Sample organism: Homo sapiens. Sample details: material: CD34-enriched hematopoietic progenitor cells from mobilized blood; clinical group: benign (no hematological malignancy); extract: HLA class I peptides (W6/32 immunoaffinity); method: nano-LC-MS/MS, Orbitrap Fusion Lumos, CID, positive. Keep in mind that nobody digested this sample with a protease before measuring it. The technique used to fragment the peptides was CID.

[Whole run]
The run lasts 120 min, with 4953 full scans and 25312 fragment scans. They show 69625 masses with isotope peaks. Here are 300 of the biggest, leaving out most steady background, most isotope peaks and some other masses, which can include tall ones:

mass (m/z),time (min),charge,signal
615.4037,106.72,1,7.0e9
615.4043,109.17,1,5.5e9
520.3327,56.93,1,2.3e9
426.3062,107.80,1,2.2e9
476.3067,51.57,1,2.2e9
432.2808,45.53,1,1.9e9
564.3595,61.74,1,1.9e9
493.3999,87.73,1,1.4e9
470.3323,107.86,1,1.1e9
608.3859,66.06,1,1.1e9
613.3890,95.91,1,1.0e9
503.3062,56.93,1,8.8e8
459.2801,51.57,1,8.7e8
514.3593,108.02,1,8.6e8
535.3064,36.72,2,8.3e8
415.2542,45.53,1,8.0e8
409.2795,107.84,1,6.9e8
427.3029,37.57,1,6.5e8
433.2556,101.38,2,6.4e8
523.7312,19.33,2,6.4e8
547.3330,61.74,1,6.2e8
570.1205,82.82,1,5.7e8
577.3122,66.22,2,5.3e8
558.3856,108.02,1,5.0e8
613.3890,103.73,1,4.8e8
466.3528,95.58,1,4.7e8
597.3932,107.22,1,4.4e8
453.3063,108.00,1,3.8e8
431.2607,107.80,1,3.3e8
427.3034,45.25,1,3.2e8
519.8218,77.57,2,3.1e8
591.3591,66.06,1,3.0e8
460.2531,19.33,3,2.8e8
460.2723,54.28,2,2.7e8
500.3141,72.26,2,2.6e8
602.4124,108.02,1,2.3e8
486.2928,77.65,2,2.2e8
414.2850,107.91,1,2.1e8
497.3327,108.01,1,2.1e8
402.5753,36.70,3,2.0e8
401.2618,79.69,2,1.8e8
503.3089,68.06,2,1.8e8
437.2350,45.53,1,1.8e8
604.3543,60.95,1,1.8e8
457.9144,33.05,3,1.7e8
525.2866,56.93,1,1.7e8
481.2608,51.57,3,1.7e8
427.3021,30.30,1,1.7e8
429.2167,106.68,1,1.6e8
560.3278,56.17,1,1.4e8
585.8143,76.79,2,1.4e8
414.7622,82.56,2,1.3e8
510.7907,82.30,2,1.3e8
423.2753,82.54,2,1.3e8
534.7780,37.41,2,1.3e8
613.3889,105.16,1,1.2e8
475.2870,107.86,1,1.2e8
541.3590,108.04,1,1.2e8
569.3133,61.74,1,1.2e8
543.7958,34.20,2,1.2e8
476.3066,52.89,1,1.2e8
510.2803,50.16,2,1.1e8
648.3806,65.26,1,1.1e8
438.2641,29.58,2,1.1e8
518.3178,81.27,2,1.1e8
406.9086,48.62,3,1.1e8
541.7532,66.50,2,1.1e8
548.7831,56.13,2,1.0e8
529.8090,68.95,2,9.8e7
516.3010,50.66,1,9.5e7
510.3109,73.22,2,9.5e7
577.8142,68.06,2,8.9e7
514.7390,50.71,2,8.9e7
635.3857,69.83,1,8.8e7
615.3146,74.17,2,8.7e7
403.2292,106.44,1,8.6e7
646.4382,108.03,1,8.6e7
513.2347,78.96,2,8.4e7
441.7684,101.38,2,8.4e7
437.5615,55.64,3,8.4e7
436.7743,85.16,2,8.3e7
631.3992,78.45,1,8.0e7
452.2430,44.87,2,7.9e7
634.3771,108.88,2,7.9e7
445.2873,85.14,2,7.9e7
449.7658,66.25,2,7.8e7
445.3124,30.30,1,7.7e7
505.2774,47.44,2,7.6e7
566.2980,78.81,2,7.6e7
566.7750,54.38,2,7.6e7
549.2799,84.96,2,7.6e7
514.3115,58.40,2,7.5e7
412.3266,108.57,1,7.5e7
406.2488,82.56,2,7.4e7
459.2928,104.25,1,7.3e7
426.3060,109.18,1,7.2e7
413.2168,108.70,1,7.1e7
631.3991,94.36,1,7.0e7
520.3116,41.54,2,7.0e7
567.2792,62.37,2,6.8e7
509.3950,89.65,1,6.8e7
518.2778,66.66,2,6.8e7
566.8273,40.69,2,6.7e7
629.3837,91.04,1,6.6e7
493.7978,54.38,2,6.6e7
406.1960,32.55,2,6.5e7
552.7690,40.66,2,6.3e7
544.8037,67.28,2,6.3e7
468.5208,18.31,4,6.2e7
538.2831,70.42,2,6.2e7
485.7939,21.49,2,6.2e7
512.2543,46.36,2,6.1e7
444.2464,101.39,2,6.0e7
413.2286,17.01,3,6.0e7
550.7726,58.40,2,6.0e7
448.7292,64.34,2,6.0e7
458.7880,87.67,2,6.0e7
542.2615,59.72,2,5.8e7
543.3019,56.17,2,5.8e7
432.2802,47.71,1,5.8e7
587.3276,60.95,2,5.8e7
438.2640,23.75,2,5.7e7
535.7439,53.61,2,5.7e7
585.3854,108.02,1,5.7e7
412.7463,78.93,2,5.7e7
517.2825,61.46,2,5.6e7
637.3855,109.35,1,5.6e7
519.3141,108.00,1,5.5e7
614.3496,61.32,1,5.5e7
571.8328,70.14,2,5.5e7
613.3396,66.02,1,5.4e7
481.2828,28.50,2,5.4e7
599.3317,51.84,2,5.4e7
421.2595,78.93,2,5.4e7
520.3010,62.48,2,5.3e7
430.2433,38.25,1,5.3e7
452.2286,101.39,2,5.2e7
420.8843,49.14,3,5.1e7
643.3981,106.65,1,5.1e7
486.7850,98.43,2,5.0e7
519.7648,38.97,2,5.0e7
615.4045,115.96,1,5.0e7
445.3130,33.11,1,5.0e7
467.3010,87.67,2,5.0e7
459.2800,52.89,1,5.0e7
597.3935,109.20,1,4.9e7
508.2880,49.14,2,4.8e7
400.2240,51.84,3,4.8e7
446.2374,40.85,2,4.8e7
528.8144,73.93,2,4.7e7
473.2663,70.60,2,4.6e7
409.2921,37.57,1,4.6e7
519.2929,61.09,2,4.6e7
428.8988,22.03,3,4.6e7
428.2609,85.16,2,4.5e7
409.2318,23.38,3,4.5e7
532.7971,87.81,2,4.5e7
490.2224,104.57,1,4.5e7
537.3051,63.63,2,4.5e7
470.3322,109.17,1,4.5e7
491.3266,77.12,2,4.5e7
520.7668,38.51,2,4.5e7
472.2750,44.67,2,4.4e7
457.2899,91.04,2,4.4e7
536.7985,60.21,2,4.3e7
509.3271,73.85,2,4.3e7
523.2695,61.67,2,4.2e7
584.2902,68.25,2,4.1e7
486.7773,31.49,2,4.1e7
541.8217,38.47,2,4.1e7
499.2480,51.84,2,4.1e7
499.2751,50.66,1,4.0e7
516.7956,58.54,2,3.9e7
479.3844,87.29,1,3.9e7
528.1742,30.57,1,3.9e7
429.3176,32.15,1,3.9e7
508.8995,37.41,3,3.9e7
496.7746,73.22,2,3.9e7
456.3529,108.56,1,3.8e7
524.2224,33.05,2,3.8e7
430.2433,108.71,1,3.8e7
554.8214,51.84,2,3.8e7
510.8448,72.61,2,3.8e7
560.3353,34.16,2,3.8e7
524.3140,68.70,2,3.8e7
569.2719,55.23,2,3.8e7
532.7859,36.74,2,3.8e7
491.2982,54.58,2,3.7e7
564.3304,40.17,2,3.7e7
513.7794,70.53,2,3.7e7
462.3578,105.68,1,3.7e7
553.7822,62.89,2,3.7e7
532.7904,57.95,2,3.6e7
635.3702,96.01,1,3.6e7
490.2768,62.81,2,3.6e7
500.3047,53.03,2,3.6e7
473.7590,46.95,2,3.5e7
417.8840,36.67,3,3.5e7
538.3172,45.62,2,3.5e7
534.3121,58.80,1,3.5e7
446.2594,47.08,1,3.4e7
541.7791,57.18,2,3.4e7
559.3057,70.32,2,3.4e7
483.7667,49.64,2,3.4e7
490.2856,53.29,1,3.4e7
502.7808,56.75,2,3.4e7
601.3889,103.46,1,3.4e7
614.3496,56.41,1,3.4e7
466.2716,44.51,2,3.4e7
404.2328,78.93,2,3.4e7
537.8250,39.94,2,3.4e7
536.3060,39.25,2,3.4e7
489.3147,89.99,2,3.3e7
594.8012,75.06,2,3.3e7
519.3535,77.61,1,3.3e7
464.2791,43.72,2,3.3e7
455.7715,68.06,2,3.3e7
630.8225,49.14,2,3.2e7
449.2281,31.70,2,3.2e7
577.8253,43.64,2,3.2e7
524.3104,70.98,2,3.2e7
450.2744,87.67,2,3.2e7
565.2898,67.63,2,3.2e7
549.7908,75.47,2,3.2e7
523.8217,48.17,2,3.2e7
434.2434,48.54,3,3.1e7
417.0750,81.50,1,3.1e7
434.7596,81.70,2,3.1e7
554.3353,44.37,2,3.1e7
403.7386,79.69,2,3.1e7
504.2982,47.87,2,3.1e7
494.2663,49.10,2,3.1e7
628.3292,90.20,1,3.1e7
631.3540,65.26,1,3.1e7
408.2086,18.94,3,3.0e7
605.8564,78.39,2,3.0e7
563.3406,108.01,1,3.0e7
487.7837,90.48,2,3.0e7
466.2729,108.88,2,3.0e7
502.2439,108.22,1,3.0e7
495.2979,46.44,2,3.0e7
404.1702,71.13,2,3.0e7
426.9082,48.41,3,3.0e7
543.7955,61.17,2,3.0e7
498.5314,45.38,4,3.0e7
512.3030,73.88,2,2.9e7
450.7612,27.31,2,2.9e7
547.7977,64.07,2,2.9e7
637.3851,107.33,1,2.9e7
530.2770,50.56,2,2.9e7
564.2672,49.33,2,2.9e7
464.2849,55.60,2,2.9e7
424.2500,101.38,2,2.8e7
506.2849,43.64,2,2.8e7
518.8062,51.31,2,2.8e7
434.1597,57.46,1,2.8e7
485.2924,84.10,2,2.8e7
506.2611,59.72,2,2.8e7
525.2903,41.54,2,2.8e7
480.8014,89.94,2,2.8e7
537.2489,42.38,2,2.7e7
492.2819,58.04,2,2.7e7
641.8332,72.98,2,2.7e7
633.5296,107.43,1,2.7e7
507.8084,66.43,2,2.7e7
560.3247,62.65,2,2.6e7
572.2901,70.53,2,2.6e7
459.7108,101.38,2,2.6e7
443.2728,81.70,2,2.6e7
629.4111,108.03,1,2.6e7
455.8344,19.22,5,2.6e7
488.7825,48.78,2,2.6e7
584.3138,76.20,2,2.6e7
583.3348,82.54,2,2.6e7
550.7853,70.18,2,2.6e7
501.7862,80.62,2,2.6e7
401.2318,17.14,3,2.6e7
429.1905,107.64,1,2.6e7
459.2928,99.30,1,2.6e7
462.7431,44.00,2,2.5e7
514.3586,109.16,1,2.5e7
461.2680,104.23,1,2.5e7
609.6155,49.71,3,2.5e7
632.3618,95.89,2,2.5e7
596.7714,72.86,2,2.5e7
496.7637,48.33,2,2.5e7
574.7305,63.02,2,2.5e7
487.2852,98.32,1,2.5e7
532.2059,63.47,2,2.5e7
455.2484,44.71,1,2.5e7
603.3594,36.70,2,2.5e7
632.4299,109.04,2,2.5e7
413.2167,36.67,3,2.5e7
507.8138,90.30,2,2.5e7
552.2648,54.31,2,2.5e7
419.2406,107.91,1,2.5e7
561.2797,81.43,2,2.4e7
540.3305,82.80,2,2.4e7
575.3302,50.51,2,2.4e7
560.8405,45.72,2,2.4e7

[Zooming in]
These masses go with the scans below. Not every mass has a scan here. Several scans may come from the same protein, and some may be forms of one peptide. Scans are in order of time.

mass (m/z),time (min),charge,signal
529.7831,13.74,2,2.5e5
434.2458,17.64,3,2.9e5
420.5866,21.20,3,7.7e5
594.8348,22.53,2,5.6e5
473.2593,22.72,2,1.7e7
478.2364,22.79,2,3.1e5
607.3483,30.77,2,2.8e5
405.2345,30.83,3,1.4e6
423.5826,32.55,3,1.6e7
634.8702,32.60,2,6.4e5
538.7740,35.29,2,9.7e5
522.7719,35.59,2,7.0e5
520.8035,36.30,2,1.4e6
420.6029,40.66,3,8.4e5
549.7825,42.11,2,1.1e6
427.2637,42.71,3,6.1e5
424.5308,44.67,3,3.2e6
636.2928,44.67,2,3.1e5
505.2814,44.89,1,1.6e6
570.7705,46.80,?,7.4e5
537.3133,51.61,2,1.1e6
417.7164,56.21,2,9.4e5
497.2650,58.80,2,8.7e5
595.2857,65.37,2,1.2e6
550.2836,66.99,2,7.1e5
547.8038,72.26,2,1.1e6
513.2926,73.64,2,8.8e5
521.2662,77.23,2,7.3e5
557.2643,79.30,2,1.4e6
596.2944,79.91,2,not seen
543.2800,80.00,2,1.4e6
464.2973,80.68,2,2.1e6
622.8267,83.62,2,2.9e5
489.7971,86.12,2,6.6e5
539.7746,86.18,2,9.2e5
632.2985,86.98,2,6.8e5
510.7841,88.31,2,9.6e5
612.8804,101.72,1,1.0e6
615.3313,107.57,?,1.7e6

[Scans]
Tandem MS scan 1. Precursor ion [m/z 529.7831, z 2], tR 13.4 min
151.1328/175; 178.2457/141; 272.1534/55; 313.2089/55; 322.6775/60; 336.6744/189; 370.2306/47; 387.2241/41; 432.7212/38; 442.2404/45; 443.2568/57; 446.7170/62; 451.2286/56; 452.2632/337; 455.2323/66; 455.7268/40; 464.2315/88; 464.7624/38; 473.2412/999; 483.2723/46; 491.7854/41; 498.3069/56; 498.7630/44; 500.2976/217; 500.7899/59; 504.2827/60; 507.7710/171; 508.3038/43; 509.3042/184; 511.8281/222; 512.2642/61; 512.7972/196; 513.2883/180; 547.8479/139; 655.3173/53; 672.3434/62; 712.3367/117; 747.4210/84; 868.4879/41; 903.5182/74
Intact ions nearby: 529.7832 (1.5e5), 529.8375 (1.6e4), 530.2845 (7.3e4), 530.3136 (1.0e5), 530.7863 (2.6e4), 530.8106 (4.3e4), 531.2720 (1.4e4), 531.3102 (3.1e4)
Suggested sequence: RRTEEGPTL (high)
Annotation:
m/z 272.1534: b4^2
m/z 313.2089: b2
m/z 336.6744: b5^2
m/z 387.2241: y4
m/z 455.2323: b8-H2O^2
m/z 455.7268: b8-NH3^2
m/z 464.2315: b8^2
m/z 655.3173: b5-NH3
m/z 672.3434: b5
m/z 712.3367: b6-NH3

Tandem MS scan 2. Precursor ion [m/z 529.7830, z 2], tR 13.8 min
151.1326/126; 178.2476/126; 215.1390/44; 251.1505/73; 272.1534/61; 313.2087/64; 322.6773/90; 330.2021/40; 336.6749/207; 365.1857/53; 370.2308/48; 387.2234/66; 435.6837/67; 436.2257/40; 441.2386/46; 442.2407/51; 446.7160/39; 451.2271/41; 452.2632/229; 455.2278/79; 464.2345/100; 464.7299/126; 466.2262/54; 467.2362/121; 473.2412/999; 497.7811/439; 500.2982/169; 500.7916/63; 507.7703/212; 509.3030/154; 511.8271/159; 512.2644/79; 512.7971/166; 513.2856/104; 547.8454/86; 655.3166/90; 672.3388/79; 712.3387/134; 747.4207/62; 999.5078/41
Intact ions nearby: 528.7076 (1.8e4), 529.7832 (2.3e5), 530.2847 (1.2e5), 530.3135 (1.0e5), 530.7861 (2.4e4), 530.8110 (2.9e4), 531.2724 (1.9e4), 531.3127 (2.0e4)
Same precursor as scan 1 and at about the same time. Recurring here: scan 1's b2, b4^2, b5, b5^2, b8^2 and y4.
Suggested sequence: RRTEEGPTL (high)
Annotation:
m/z 215.1390: y2-H2O
m/z 272.1534: b4^2
m/z 313.2087: b2
m/z 330.2021: y3
m/z 336.6749: b5^2
m/z 365.1857: b6^2
m/z 387.2234: y4
m/z 455.2278: b8-H2O^2
m/z 464.2345: b8^2
m/z 655.3166: b5-NH3
m/z 672.3388: b5
m/z 712.3387: b6-NH3

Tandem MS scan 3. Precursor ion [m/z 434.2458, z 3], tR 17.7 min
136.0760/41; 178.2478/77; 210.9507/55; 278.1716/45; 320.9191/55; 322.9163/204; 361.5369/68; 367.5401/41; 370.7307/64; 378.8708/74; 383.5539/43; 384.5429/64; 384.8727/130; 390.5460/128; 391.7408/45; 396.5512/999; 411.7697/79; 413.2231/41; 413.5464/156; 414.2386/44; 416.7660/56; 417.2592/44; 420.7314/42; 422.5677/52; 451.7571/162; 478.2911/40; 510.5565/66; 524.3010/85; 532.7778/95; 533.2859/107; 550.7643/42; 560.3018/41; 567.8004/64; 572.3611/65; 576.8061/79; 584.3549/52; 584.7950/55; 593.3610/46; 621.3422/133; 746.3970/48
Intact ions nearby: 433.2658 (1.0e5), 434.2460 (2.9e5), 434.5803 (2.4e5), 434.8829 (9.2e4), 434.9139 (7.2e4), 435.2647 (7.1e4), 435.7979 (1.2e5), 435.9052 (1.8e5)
Suggested sequence: RRLEARHYSL (low)
Annotation:
m/z 136.0760: Imm-Y
m/z 278.1716: b4^2
m/z 391.7408: b6^2
m/z 451.7571: b7-NH3^2
m/z 533.2859: b8-NH3^2
m/z 576.8061: b9-NH3^2
m/z 746.3970: y6

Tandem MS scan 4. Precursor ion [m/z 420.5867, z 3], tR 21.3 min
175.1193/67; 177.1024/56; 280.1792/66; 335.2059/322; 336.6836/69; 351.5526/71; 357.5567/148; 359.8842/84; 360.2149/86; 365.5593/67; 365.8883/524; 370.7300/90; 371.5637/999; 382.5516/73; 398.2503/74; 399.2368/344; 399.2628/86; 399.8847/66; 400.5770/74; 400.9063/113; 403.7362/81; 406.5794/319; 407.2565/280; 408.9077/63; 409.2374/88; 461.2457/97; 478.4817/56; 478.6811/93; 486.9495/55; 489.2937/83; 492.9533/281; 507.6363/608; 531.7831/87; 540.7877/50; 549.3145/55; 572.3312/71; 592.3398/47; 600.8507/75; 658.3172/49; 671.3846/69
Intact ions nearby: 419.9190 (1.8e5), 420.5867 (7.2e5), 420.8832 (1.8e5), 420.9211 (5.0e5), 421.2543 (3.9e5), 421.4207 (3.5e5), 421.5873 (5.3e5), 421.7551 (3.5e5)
Suggested sequence: RRRLENIRF (low)
Annotation:
m/z 549.3145: y4

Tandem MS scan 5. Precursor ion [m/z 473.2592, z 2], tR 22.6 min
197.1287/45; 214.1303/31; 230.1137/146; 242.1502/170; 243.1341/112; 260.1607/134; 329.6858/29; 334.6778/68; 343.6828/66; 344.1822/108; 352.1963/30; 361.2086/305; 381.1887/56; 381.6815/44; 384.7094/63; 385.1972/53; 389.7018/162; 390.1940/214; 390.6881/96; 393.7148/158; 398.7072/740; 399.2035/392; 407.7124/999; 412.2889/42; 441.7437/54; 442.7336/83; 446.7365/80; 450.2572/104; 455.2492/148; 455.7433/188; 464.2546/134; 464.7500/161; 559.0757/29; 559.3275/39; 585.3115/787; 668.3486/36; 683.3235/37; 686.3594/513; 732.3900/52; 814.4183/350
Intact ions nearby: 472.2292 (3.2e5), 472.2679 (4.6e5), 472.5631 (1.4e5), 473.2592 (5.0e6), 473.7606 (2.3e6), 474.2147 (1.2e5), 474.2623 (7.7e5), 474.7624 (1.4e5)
Suggested sequence: GRNGSITQI (high)
Annotation:
m/z 214.1303: b2
m/z 230.1137: int(TQ)
m/z 242.1502: y2-H2O
m/z 243.1341: y2-NH3
m/z 260.1607: y2
m/z 334.6778: b7-H2O^2
m/z 343.6828: b7^2
m/z 344.1822: y3-NH3
m/z 361.2086: y3
m/z 385.1972: b4
m/z 398.7072: b8-H2O^2
m/z 399.2035: b8-NH3^2
m/z 407.7124: b8^2
m/z 464.2546: precursor-H2O^2
m/z 464.7500: precursor-NH3^2
m/z 585.3115: b6
m/z 668.3486: b7-H2O
m/z 686.3594: b7
m/z 732.3900: y7
m/z 814.4183: b8

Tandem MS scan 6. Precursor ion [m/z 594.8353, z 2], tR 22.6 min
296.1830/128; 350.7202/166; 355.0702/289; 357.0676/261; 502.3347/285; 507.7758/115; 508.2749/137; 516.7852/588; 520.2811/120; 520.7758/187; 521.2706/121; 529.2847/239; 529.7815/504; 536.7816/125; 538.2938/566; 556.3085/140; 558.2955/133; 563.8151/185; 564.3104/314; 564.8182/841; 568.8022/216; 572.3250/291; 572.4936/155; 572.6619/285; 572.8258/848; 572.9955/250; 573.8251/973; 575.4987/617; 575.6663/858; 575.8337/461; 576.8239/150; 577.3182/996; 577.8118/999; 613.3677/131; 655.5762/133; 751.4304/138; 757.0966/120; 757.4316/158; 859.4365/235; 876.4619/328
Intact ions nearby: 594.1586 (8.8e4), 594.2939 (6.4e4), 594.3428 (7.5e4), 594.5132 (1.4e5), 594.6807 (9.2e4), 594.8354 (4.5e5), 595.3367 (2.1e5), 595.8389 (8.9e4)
Suggested sequence: RRNMERLTL (high)
Annotation:
m/z 296.1830: b2-NH3
m/z 502.3347: y4
m/z 507.7758: y8-H2O^2
m/z 508.2749: y8-NH3^2
m/z 516.7852: y8^2
m/z 520.2811: b8-H2O^2
m/z 520.7758: b8-NH3^2
m/z 529.2847: b8^2
m/z 558.2955: b4
m/z 613.3677: y5-H2O
m/z 859.4365: y7-NH3
m/z 876.4619: y7

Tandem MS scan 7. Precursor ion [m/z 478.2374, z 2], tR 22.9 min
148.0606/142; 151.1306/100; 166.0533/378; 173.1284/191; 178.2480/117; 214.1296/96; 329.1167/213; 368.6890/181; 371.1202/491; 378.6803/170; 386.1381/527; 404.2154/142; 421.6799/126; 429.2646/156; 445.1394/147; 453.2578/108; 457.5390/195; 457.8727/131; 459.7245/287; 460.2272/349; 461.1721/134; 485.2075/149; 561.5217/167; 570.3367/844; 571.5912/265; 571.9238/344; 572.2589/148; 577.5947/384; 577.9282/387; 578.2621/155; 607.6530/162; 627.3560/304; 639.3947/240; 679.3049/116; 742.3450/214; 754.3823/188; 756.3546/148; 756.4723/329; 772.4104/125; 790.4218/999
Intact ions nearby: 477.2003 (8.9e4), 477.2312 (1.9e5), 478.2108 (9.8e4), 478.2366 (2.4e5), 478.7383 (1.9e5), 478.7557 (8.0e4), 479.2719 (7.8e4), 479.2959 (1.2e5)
Suggested sequence: GRVGTVGYM[Oxidation] (high)
Annotation:
m/z 166.0533: y1
m/z 214.1296: b2
m/z 329.1167: y2
m/z 386.1381: y3
m/z 453.2578: b5-H2O
m/z 485.2075: y4
m/z 570.3367: b6
m/z 627.3560: b7
m/z 742.3450: y7
m/z 772.4104: b8-H2O
m/z 790.4218: b8

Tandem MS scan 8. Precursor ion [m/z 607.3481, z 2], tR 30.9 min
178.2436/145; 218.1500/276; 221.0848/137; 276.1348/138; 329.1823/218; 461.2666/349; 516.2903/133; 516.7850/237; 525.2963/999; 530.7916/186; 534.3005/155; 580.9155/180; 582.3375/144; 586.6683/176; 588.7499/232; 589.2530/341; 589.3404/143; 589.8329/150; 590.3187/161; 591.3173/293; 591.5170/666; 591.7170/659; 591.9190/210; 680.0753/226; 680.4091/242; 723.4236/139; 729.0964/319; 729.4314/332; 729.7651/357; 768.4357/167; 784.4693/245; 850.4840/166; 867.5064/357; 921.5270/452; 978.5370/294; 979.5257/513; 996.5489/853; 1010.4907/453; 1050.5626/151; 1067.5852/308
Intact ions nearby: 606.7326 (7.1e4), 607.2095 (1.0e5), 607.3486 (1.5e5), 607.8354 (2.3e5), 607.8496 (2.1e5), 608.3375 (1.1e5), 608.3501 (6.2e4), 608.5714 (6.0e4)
Suggested sequence: QRLEQLVEAK (fairly high)
Annotation:
m/z 218.1500: y2
m/z 329.1823: y3-H2O
m/z 525.2963: b9-H2O^2
m/z 534.3005: b9^2
m/z 768.4357: b6
m/z 850.4840: b7-NH3
m/z 867.5064: b7
m/z 978.5370: b8-H2O
m/z 979.5257: b8-NH3
m/z 996.5489: b8
m/z 1050.5626: b9-NH3
m/z 1067.5852: b9

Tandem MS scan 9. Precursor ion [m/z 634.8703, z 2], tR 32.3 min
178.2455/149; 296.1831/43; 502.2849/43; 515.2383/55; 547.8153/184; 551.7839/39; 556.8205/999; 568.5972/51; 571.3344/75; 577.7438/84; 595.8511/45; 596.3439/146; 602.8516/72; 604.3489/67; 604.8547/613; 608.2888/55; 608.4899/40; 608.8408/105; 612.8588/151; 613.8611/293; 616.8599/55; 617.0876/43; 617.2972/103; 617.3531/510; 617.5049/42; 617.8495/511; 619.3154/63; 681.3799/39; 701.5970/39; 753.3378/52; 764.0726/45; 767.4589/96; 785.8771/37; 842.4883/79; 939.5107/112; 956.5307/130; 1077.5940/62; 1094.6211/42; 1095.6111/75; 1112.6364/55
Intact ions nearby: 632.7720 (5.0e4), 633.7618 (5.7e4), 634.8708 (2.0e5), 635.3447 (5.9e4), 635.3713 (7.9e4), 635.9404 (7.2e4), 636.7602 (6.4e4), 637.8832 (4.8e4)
Suggested sequence: RRNGTLPWLR (high)
Annotation:
m/z 296.1831: b2-NH3
m/z 547.8153: b9^2
m/z 556.8205: y9^2
m/z 571.3344: y4
m/z 681.3799: b6-NH3
m/z 767.4589: y6-H2O
m/z 842.4883: y7
m/z 939.5107: y8-NH3
m/z 956.5307: y8
m/z 1077.5940: b9-NH3
m/z 1094.6211: b9
m/z 1095.6111: y9-NH3
m/z 1112.6364: y9

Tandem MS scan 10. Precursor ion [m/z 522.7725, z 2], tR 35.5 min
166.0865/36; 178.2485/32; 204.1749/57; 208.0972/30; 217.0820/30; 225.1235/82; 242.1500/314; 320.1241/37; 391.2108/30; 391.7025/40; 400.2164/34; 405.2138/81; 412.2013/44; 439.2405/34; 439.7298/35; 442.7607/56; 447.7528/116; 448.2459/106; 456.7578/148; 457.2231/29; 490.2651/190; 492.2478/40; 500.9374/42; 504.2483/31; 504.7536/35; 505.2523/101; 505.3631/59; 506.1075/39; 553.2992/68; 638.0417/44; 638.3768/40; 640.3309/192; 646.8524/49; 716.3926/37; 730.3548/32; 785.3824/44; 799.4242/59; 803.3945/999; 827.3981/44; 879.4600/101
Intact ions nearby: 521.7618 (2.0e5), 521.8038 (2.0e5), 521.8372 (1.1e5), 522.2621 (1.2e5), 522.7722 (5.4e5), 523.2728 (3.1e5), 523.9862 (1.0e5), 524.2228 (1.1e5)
Suggested sequence: LQYSGKTTF (high)
Annotation:
m/z 166.0865: y1
m/z 225.1235: b2-NH3
m/z 242.1500: b2
m/z 405.2138: b3
m/z 457.2231: y8-H2O^2
m/z 492.2478: b4
m/z 553.2992: y5
m/z 640.3309: y6
m/z 785.3824: y7-H2O
m/z 803.3945: y7
m/z 879.4600: b8

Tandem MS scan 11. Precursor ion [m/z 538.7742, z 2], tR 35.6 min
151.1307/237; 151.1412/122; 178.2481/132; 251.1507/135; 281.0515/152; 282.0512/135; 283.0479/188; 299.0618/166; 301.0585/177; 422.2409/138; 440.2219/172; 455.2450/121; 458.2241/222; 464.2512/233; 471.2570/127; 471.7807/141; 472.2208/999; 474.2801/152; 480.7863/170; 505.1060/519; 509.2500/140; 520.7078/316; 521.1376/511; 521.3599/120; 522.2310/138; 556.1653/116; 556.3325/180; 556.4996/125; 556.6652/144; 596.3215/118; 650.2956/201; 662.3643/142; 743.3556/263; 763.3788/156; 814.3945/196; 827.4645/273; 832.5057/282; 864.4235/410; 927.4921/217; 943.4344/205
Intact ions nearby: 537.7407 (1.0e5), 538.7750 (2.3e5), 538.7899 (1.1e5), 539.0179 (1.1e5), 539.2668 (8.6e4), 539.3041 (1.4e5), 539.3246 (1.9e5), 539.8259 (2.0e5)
Suggested sequence: AEILQESRM (fairly high)
Annotation:
m/z 455.2450: b8-H2O^2
m/z 464.2512: b8^2
m/z 522.2310: y4
m/z 650.2956: y5
m/z 763.3788: y6
m/z 927.4921: b8

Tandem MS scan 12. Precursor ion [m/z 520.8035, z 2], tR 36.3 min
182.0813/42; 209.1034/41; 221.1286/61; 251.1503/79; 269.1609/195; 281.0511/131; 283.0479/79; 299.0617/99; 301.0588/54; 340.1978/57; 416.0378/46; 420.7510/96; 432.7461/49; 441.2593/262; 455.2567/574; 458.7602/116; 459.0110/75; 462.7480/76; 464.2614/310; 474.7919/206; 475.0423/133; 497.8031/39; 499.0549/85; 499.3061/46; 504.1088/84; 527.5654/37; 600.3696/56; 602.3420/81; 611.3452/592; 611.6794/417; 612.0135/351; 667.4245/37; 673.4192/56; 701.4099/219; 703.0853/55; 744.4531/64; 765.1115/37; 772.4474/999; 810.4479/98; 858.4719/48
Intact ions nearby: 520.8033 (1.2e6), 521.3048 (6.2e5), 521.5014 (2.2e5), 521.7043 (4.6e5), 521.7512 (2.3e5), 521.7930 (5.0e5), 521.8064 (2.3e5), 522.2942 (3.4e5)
Suggested sequence: ARFVQVAHL (fairly high) / VQRGFLAHI (very low)
Another sequence also explains some of the peaks.
Annotation (best match):
m/z 251.1503: y2-H2O
m/z 269.1609: y2
m/z 340.1978: y3
m/z 455.2567: b8^2
m/z 602.3420: b5
m/z 673.4192: a6
m/z 701.4099: b6
m/z 744.4531: a7
m/z 772.4474: b7

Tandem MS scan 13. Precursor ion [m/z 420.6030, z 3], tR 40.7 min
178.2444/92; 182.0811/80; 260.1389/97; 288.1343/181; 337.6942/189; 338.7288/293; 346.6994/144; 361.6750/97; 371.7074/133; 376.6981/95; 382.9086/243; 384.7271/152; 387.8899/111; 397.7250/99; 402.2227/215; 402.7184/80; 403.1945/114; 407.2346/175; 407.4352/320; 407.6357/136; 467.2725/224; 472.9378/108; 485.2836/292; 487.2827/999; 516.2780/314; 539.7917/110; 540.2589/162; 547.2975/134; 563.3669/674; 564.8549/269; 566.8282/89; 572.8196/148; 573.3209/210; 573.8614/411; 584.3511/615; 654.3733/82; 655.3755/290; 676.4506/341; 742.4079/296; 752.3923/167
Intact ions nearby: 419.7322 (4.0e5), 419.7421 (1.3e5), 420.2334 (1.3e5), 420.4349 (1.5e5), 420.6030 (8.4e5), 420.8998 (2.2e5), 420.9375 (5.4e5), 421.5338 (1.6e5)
Suggested sequence: RQLSVLFRKL (fairly high)
Annotation:
m/z 338.7288: y5^2
m/z 467.2725: b4-H2O
m/z 485.2836: b4
m/z 563.3669: y4
m/z 564.8549: b9^2
m/z 584.3511: b5
m/z 676.4506: y5

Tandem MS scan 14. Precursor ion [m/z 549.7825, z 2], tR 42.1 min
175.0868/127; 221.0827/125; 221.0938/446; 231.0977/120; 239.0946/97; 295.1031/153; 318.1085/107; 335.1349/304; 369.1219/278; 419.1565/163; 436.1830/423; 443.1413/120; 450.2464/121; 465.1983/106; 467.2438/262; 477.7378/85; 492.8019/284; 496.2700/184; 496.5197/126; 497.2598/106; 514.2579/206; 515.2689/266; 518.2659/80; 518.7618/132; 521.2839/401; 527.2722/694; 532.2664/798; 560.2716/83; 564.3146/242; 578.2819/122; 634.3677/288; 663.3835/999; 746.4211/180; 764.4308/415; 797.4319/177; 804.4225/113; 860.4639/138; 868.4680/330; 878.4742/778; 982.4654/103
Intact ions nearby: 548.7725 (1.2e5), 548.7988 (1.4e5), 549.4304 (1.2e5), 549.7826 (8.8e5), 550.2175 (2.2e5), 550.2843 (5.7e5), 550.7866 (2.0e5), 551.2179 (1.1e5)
Suggested sequence: TEAYIAQRF (high)
Annotation:
m/z 231.0977: b2
m/z 450.2464: y3
m/z 465.1983: b4
m/z 467.2438: b8^2
m/z 521.2839: y4
m/z 560.2716: b5-H2O
m/z 578.2819: b5
m/z 634.3677: y5
m/z 797.4319: y6
m/z 868.4680: y7

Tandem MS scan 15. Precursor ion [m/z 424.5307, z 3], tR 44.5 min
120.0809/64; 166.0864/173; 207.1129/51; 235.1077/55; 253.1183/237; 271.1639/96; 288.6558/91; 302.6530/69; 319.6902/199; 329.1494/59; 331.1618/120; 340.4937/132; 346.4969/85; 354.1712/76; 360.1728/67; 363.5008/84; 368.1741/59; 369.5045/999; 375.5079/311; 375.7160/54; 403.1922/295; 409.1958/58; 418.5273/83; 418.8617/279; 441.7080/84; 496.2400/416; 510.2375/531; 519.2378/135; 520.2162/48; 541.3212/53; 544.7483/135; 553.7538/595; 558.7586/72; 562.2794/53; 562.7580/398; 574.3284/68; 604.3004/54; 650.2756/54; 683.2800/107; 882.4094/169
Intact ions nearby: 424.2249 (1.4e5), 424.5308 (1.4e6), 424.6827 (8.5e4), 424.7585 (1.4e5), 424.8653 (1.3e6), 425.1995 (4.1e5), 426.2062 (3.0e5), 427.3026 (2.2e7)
Suggested sequence: HRFYMFHSF (high)
Annotation:
m/z 120.0809: Imm-F
m/z 166.0864: y1
m/z 235.1077: y2-H2O
m/z 253.1183: y2
m/z 302.6530: b4^2
m/z 368.1741: b5^2
m/z 418.5273: precursor-H2O^3
m/z 441.7080: b6^2
m/z 510.2375: b7^2
m/z 519.2378: y4-H2O
m/z 544.7483: b8-H2O^2
m/z 553.7538: b8^2
m/z 558.7586: y8-H2O^2
m/z 604.3004: b4
m/z 650.2756: y5-H2O
m/z 882.4094: b6

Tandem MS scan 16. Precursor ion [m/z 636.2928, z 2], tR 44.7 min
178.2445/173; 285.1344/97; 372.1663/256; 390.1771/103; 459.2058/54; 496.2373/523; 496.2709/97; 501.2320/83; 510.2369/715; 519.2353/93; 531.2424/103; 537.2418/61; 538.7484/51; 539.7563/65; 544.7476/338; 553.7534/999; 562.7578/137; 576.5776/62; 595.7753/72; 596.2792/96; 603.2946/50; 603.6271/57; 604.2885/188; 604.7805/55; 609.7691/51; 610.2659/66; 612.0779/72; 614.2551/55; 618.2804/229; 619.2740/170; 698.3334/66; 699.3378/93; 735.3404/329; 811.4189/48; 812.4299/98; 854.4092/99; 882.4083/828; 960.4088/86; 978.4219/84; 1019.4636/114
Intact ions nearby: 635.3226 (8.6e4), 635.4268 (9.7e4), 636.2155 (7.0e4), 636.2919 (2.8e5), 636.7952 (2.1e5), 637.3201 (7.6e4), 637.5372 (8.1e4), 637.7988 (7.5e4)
Same neutral mass as scan 15, at another charge and at about the same time. Shared peaks include that scan's b6, b7^2 and b8^2.
Suggested sequence: HRFYMFHSF (high)
Annotation:
m/z 285.1344: int(FH)
m/z 372.1663: y3-H2O
m/z 390.1771: y3
m/z 501.2320: b7-H2O^2
m/z 510.2369: b7^2
m/z 519.2353: y4-H2O
m/z 537.2418: y4
m/z 544.7476: b8-H2O^2
m/z 553.7534: b8^2
m/z 735.3404: b5
m/z 854.4092: a6
m/z 882.4083: b6
m/z 960.4088: y7-H2O
m/z 978.4219: y7
m/z 1019.4636: b7

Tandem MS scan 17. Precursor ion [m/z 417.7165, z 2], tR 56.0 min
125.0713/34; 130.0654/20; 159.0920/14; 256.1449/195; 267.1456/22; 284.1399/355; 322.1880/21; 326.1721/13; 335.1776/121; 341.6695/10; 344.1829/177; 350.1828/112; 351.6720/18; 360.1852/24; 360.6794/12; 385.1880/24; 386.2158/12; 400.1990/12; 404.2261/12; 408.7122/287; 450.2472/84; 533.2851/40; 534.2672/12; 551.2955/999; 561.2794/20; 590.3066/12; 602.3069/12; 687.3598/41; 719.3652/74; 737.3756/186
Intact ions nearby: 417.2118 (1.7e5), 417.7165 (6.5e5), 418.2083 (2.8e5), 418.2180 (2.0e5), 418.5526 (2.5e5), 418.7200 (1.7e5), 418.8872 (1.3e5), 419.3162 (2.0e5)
Suggested sequence: unknown

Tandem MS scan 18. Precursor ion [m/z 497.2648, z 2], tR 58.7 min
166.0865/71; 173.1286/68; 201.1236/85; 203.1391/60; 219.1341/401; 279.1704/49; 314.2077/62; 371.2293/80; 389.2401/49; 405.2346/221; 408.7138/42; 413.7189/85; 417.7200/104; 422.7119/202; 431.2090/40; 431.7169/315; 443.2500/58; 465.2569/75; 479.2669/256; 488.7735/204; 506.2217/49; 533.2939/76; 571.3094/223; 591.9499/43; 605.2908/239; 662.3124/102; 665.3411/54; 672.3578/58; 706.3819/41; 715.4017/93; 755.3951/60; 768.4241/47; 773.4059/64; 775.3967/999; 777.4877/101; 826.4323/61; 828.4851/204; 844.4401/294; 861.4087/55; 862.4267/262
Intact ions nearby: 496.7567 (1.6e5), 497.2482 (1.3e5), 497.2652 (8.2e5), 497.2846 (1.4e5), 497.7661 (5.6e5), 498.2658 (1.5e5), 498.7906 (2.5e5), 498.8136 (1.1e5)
Suggested sequence: MRMSVGLSL (high)
Annotation:
m/z 201.1236: y2-H2O
m/z 219.1341: y2
m/z 314.2077: y3-H2O
m/z 371.2293: y4-H2O
m/z 389.2401: y4
m/z 422.7119: b8-H2O^2
m/z 431.7169: b8^2
m/z 506.2217: b4
m/z 605.2908: b5
m/z 662.3124: b6
m/z 706.3819: y7
m/z 775.3967: b7
m/z 862.4267: b8

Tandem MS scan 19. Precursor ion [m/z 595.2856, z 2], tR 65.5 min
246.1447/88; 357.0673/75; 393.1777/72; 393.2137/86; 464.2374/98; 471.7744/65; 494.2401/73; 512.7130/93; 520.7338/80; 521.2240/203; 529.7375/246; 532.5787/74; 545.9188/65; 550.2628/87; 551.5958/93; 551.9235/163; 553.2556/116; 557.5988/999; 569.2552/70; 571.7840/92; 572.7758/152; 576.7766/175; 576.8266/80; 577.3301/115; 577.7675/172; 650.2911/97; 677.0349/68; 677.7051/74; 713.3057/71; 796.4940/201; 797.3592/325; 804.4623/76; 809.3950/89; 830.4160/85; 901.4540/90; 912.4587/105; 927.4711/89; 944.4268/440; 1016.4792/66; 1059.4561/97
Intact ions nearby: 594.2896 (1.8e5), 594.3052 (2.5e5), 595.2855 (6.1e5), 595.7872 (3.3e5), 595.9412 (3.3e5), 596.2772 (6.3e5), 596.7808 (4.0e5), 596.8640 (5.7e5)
Suggested sequence: NYRDTFFNL (high)
Annotation:
m/z 246.1447: y2
m/z 393.2137: y3
m/z 520.7338: b8-H2O^2
m/z 521.2240: b8-NH3^2
m/z 529.7375: b8^2
m/z 650.2911: b5
m/z 797.3592: b6
m/z 912.4587: y7
m/z 944.4268: b7

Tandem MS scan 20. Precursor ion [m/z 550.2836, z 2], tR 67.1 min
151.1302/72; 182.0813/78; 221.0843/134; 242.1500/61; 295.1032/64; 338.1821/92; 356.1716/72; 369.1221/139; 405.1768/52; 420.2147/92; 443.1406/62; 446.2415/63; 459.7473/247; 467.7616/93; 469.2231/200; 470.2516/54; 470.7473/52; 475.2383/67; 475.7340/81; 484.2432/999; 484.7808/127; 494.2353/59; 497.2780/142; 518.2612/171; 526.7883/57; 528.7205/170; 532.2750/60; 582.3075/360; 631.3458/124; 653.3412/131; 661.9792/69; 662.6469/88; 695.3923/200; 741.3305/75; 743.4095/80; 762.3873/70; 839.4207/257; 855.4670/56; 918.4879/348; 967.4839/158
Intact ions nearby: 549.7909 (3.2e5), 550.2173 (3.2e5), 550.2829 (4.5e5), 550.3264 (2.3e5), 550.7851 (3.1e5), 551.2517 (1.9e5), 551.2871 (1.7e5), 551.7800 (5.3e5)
Suggested sequence: ADAFILMRY (high)
Annotation:
m/z 182.0813: y1
m/z 338.1821: y2
m/z 405.1768: b4
m/z 459.7473: b8^2
m/z 469.2231: y3
m/z 518.2612: b5
m/z 582.3075: y4
m/z 631.3458: b6
m/z 695.3923: y5
m/z 762.3873: b7
m/z 918.4879: b8

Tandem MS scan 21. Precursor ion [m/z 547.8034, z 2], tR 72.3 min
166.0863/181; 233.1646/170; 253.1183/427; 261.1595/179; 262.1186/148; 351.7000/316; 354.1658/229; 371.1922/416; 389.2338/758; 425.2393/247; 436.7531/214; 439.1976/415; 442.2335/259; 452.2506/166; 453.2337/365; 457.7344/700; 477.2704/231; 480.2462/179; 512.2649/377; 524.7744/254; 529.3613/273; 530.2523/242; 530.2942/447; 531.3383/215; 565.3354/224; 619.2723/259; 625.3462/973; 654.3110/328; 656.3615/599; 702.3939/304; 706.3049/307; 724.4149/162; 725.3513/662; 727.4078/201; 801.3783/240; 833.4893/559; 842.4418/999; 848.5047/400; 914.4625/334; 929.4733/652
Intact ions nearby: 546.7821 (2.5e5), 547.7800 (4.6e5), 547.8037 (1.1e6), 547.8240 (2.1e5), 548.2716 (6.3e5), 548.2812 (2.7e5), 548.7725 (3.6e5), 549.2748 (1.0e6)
Suggested sequence: QELVIHIGW (high)
Annotation:
m/z 262.1186: y2
m/z 351.7000: b6-H2O^2
m/z 354.1658: b3-NH3
m/z 371.1922: b3
m/z 436.7531: b8-H2O^2
m/z 452.2506: b4-H2O
m/z 453.2337: b4-NH3
m/z 512.2649: y4
m/z 565.3354: b5-H2O
m/z 625.3462: y5
m/z 702.3939: b6-H2O
m/z 724.4149: y6
m/z 833.4893: b7
Further peaks fit a co-eluting peptide: QEIPGEFIY, 2+, precursor 548.27. Ions: y3 442.2335, b6 654.3110, y6 725.3513, b7 801.3783, b8 914.4625

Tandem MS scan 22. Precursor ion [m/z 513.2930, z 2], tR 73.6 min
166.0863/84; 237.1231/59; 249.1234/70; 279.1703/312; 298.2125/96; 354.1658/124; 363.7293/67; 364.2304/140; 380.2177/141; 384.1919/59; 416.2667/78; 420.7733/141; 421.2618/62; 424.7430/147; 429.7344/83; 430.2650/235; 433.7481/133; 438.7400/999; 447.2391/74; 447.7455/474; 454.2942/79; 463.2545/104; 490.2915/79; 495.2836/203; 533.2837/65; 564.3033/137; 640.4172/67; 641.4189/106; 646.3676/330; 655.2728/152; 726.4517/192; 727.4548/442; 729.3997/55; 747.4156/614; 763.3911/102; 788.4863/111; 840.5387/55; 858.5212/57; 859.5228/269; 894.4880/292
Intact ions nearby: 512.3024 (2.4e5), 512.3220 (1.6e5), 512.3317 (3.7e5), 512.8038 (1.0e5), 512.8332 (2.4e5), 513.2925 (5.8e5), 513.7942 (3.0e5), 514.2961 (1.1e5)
Suggested sequence: ARASFLTFL (high)
Annotation:
m/z 249.1234: int(TF)
m/z 279.1703: y2
m/z 380.2177: y3
m/z 438.7400: b8-H2O^2
m/z 447.7455: b8^2
m/z 533.2837: b5
m/z 646.3676: b6
m/z 729.3997: b7-H2O
m/z 747.4156: b7
m/z 894.4880: b8

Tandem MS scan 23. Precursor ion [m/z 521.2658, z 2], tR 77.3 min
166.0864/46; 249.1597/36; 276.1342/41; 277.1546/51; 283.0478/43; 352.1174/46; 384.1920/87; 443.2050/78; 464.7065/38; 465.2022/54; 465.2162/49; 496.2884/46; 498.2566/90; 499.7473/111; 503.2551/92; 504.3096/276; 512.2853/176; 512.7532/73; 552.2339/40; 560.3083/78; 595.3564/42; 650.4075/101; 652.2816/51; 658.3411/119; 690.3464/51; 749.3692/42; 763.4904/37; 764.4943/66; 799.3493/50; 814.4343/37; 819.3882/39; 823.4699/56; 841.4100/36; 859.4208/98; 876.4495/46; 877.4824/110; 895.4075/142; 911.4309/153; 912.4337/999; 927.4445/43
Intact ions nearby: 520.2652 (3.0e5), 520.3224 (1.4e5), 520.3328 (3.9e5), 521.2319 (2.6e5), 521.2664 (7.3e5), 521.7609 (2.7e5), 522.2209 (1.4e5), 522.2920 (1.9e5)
Suggested sequence: AEVTTGVFAF (low)
Annotation:
m/z 166.0864: y1
m/z 384.1920: y3
m/z 512.7532: precursor-NH3^2
m/z 658.3411: b7
m/z 876.4495: b9

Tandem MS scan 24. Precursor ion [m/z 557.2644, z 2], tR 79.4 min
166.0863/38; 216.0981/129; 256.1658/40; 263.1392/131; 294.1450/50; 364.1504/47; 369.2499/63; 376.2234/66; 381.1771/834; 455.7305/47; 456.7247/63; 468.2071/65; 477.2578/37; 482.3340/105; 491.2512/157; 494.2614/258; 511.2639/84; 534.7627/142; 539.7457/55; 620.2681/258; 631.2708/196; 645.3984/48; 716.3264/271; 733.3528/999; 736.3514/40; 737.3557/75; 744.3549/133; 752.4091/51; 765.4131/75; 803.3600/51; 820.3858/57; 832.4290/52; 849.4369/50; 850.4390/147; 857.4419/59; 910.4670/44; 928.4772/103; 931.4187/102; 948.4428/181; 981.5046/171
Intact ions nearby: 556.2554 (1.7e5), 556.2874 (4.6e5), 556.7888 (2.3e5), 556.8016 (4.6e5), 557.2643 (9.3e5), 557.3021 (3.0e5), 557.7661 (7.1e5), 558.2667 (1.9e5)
Suggested sequence: NYDNLLSQF (high)
Annotation:
m/z 166.0863: y1
m/z 216.0981: int(SQ)
m/z 294.1450: y2
m/z 364.1504: y3-NH3
m/z 381.1771: y3
m/z 494.2614: y4
m/z 620.2681: b5
m/z 716.3264: b6-NH3
m/z 733.3528: b6
m/z 803.3600: b7-NH3
m/z 820.3858: b7
m/z 931.4187: b8-NH3
m/z 948.4428: b8

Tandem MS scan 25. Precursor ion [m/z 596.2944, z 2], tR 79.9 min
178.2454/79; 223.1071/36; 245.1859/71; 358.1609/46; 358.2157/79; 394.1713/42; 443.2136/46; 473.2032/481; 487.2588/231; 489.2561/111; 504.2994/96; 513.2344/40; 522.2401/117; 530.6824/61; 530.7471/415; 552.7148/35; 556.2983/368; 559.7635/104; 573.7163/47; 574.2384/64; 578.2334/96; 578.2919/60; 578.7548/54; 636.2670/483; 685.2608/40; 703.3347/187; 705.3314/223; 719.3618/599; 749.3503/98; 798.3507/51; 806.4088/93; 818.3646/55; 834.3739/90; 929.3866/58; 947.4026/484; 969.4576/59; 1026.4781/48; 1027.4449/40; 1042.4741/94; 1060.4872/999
Suggested sequence: MLLESEDELL (high)
Annotation:
m/z 245.1859: y2
m/z 358.1609: int(DEL)
m/z 358.2157: b3
m/z 487.2588: b4
m/z 489.2561: y4
m/z 703.3347: b6
m/z 705.3314: y6
m/z 818.3646: b7
m/z 834.3739: y7
m/z 929.3866: b8-H2O
m/z 947.4026: b8
m/z 1042.4741: b9-H2O
m/z 1060.4872: b9

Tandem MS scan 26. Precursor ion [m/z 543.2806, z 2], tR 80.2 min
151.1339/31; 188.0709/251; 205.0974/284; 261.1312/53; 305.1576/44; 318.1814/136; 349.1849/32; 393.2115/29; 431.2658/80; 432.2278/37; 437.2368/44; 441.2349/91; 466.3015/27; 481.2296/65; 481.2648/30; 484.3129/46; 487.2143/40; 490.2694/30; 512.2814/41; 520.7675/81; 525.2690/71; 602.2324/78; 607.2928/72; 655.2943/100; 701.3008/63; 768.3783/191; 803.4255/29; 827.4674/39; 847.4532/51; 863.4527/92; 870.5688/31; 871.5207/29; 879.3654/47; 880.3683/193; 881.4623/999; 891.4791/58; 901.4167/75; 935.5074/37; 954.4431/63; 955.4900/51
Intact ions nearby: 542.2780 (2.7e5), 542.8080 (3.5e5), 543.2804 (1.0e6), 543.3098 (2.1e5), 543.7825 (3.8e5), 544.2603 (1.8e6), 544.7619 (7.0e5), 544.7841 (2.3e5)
Suggested sequence: EEPPTTLLW (high)
Annotation:
m/z 205.0974: y1
m/z 318.1814: y2
m/z 431.2658: y3
m/z 655.2943: b6
m/z 768.3783: b7
m/z 827.4674: y7
m/z 863.4527: b8-H2O
m/z 881.4623: b8

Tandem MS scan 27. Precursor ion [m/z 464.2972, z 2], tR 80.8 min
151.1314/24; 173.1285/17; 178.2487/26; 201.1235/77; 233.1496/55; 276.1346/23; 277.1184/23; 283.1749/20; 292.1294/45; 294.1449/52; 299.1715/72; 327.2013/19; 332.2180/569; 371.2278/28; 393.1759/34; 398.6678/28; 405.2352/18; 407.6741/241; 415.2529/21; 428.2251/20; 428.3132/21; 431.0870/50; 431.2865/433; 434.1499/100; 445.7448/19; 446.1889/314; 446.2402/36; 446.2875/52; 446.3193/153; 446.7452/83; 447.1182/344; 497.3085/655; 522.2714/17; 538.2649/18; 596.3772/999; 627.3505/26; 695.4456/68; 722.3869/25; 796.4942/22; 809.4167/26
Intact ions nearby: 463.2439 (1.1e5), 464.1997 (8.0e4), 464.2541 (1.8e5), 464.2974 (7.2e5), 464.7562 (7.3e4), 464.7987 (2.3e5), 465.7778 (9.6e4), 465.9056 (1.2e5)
Suggested sequence: ALQALVVTL (fairly high) / GNVLIVVTI (very low)
Another sequence also explains some of the peaks.
Annotation (best match):
m/z 173.1285: int(VT-CO)
m/z 201.1235: int(VT)
m/z 233.1496: y2
m/z 332.2180: y3
m/z 431.2865: y4
m/z 497.3085: b5
m/z 596.3772: b6
m/z 695.4456: b7
m/z 796.4942: b8

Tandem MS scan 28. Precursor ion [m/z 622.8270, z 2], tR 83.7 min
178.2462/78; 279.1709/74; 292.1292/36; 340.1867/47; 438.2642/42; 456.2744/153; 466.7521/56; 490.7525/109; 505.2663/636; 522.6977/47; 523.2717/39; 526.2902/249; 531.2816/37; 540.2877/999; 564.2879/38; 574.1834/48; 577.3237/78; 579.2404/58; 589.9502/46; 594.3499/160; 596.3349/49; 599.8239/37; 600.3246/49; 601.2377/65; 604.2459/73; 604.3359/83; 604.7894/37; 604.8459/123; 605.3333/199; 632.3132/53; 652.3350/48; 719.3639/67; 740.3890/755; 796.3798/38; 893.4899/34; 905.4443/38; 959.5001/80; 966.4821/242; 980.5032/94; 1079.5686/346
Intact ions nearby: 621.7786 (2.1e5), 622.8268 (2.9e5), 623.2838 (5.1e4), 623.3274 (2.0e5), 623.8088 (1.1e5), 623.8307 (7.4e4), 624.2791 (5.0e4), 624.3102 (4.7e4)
Suggested sequence: VWVHAFPELF (high)
Annotation:
m/z 279.1709: y2
m/z 340.1867: int(PEL)
m/z 505.2663: y4
m/z 531.2816: b9-H2O^2
m/z 540.2877: b9^2
m/z 564.2879: y9-H2O^2
m/z 652.3350: y5
m/z 740.3890: b6
m/z 959.5001: y8
m/z 966.4821: b8
m/z 1079.5686: b9

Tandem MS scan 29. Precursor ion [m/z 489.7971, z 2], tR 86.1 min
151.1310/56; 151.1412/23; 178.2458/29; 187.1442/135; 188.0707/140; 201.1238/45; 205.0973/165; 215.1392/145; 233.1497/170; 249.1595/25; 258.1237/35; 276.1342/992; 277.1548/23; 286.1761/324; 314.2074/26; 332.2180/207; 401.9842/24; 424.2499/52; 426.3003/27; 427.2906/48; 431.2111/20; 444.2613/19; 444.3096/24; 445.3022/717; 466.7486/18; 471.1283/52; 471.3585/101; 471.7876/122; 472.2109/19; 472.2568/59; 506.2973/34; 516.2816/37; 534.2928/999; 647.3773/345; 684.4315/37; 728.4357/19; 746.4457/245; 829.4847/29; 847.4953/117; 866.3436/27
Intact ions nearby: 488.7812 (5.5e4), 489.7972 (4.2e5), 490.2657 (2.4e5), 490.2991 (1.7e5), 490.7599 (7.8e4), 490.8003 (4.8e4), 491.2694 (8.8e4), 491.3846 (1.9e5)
Suggested sequence: YLSGIIVTL (fairly high) / LKEYLVTL (very low)
Another sequence also explains some of the peaks.
Annotation (best match):
m/z 201.1238: int(LS)
m/z 215.1392: y2-H2O
m/z 233.1497: y2
m/z 249.1595: a2
m/z 277.1548: b2
m/z 314.2074: y3-H2O
m/z 332.2180: y3
m/z 427.2906: y4-H2O
m/z 445.3022: y4
m/z 506.2973: a5
m/z 516.2816: b5-H2O
m/z 534.2928: b5
m/z 647.3773: b6
m/z 684.4315: y7-H2O
m/z 728.4357: b7-H2O
m/z 746.4457: b7
m/z 829.4847: b8-H2O
m/z 847.4953: b8

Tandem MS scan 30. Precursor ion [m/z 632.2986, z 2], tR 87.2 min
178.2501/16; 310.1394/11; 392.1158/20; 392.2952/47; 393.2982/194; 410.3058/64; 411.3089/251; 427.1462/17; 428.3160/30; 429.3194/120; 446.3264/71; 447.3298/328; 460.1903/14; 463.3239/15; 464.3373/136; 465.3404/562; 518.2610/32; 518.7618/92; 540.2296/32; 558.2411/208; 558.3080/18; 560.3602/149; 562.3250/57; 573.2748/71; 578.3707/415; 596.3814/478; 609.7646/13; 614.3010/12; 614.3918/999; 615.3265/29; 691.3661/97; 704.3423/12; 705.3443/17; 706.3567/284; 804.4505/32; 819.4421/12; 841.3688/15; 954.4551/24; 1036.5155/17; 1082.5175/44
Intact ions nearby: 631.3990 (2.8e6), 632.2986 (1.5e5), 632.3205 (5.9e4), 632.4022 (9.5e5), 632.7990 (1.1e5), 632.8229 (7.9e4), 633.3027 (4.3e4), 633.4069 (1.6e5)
Suggested sequence: EEGEIPWLQY (fairly high)
Annotation:
m/z 310.1394: y2
m/z 427.1462: b4-H2O
m/z 540.2296: b5-H2O
m/z 558.2411: b5
m/z 706.3567: y5
m/z 819.4421: y6
m/z 841.3688: b7
m/z 954.4551: b8
m/z 1082.5175: b9

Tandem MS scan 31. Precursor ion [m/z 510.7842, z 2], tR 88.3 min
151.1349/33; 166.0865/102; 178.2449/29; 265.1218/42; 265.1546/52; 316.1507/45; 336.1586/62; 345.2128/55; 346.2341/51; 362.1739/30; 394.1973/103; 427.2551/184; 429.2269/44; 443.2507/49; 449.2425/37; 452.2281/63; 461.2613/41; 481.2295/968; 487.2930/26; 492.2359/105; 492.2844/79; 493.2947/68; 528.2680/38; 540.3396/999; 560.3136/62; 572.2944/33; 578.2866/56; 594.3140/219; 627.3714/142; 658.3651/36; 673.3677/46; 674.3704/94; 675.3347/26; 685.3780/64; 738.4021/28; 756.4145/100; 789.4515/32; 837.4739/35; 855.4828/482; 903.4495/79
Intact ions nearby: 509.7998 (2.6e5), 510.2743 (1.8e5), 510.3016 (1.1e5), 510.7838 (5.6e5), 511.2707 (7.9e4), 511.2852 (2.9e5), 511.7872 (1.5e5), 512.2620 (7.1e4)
Suggested sequence: AELIISEVF (high)
Annotation:
m/z 166.0865: y1
m/z 265.1546: y2
m/z 316.1507: int(SEV)
m/z 394.1973: y3
m/z 427.2551: b4
m/z 443.2507: int(IISE)
m/z 481.2295: y4
m/z 540.3396: b5
m/z 594.3140: y5
m/z 627.3714: b6
m/z 738.4021: b7-H2O
m/z 756.4145: b7
m/z 837.4739: b8-H2O
m/z 855.4828: b8

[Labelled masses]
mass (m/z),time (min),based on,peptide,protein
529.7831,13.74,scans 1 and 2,RRTEEGPTL,MATR3
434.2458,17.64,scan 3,RRLEARHYSL (uncertain),"GSE1, if the peptide is right"
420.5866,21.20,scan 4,RRRLENIRF (uncertain),"NUB1, if the peptide is right"
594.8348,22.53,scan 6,RRNMERLTL,CCT6A
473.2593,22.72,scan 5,GRNGSITQI,ATP6V1B2
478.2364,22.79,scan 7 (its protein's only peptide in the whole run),GRVGTVGYM[Oxidation],GRK4 (or a close relative) (rests on one peptide)
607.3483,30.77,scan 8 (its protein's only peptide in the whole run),QRLEQLVEAK,RASSF4 (rests on one peptide)
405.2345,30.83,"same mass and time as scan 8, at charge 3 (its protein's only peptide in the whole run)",QRLEQLVEAK,RASSF4 (rests on one peptide)
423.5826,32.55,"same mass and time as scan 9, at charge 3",RRNGTLPWLR,MAT2A
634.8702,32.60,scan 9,RRNGTLPWLR,MAT2A
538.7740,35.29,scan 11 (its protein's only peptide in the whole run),AEILQESRM,TBCA (rests on one peptide)
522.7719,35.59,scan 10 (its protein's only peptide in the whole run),LQYSGKTTF,ARL8A (or a close relative) (rests on one peptide)
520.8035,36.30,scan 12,ARFVQVAHL,BCL6
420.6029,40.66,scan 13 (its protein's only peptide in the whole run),RQLSVLFRKL,MED30 (rests on one peptide)
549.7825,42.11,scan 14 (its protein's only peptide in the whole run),TEAYIAQRF,ATP11C (rests on one peptide)
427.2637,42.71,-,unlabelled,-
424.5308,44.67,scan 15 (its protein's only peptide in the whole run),HRFYMFHSF,CCNK (rests on one peptide)
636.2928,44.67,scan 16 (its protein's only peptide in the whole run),HRFYMFHSF,CCNK (rests on one peptide)
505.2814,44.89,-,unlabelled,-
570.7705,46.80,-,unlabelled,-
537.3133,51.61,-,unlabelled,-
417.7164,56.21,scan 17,unlabelled,-
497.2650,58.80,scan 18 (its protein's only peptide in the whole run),MRMSVGLSL,DAG1 (rests on one peptide)
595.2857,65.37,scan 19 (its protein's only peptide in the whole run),NYRDTFFNL,B3GNT2 (rests on one peptide)
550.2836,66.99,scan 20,ADAFILMRY,RRM1
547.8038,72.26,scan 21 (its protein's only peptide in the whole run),QELVIHIGW,PHKB (rests on one peptide)
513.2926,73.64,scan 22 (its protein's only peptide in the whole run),ARASFLTFL,SLC12A9 (rests on one peptide)
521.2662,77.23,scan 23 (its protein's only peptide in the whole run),AEVTTGVFAF (uncertain),"TSPAN2, if the peptide is right (rests on one peptide)"
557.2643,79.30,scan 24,NYDNLLSQF,PDPK1
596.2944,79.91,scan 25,MLLESEDELL,MATR3
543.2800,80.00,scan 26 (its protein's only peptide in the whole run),EEPPTTLLW,NAA15 (rests on one peptide)
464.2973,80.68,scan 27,ALQALVVTL,EIF4G1
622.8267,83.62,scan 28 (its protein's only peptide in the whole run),VWVHAFPELF,ATXN10 (rests on one peptide)
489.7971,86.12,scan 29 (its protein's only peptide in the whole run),YLSGIIVTL,SLC35A1 (rests on one peptide)
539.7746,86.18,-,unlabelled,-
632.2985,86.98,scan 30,EEGEIPWLQY,PJA2 (or a close relative)
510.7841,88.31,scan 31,AELIISEVF,PARP14
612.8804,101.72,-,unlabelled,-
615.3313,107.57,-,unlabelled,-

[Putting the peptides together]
- Scans 1, 2 and 25: 2 peptides of Matrin-3 (MATR3, P43243). These scans cover residues 148-156 and 650-659 of its 847 residues.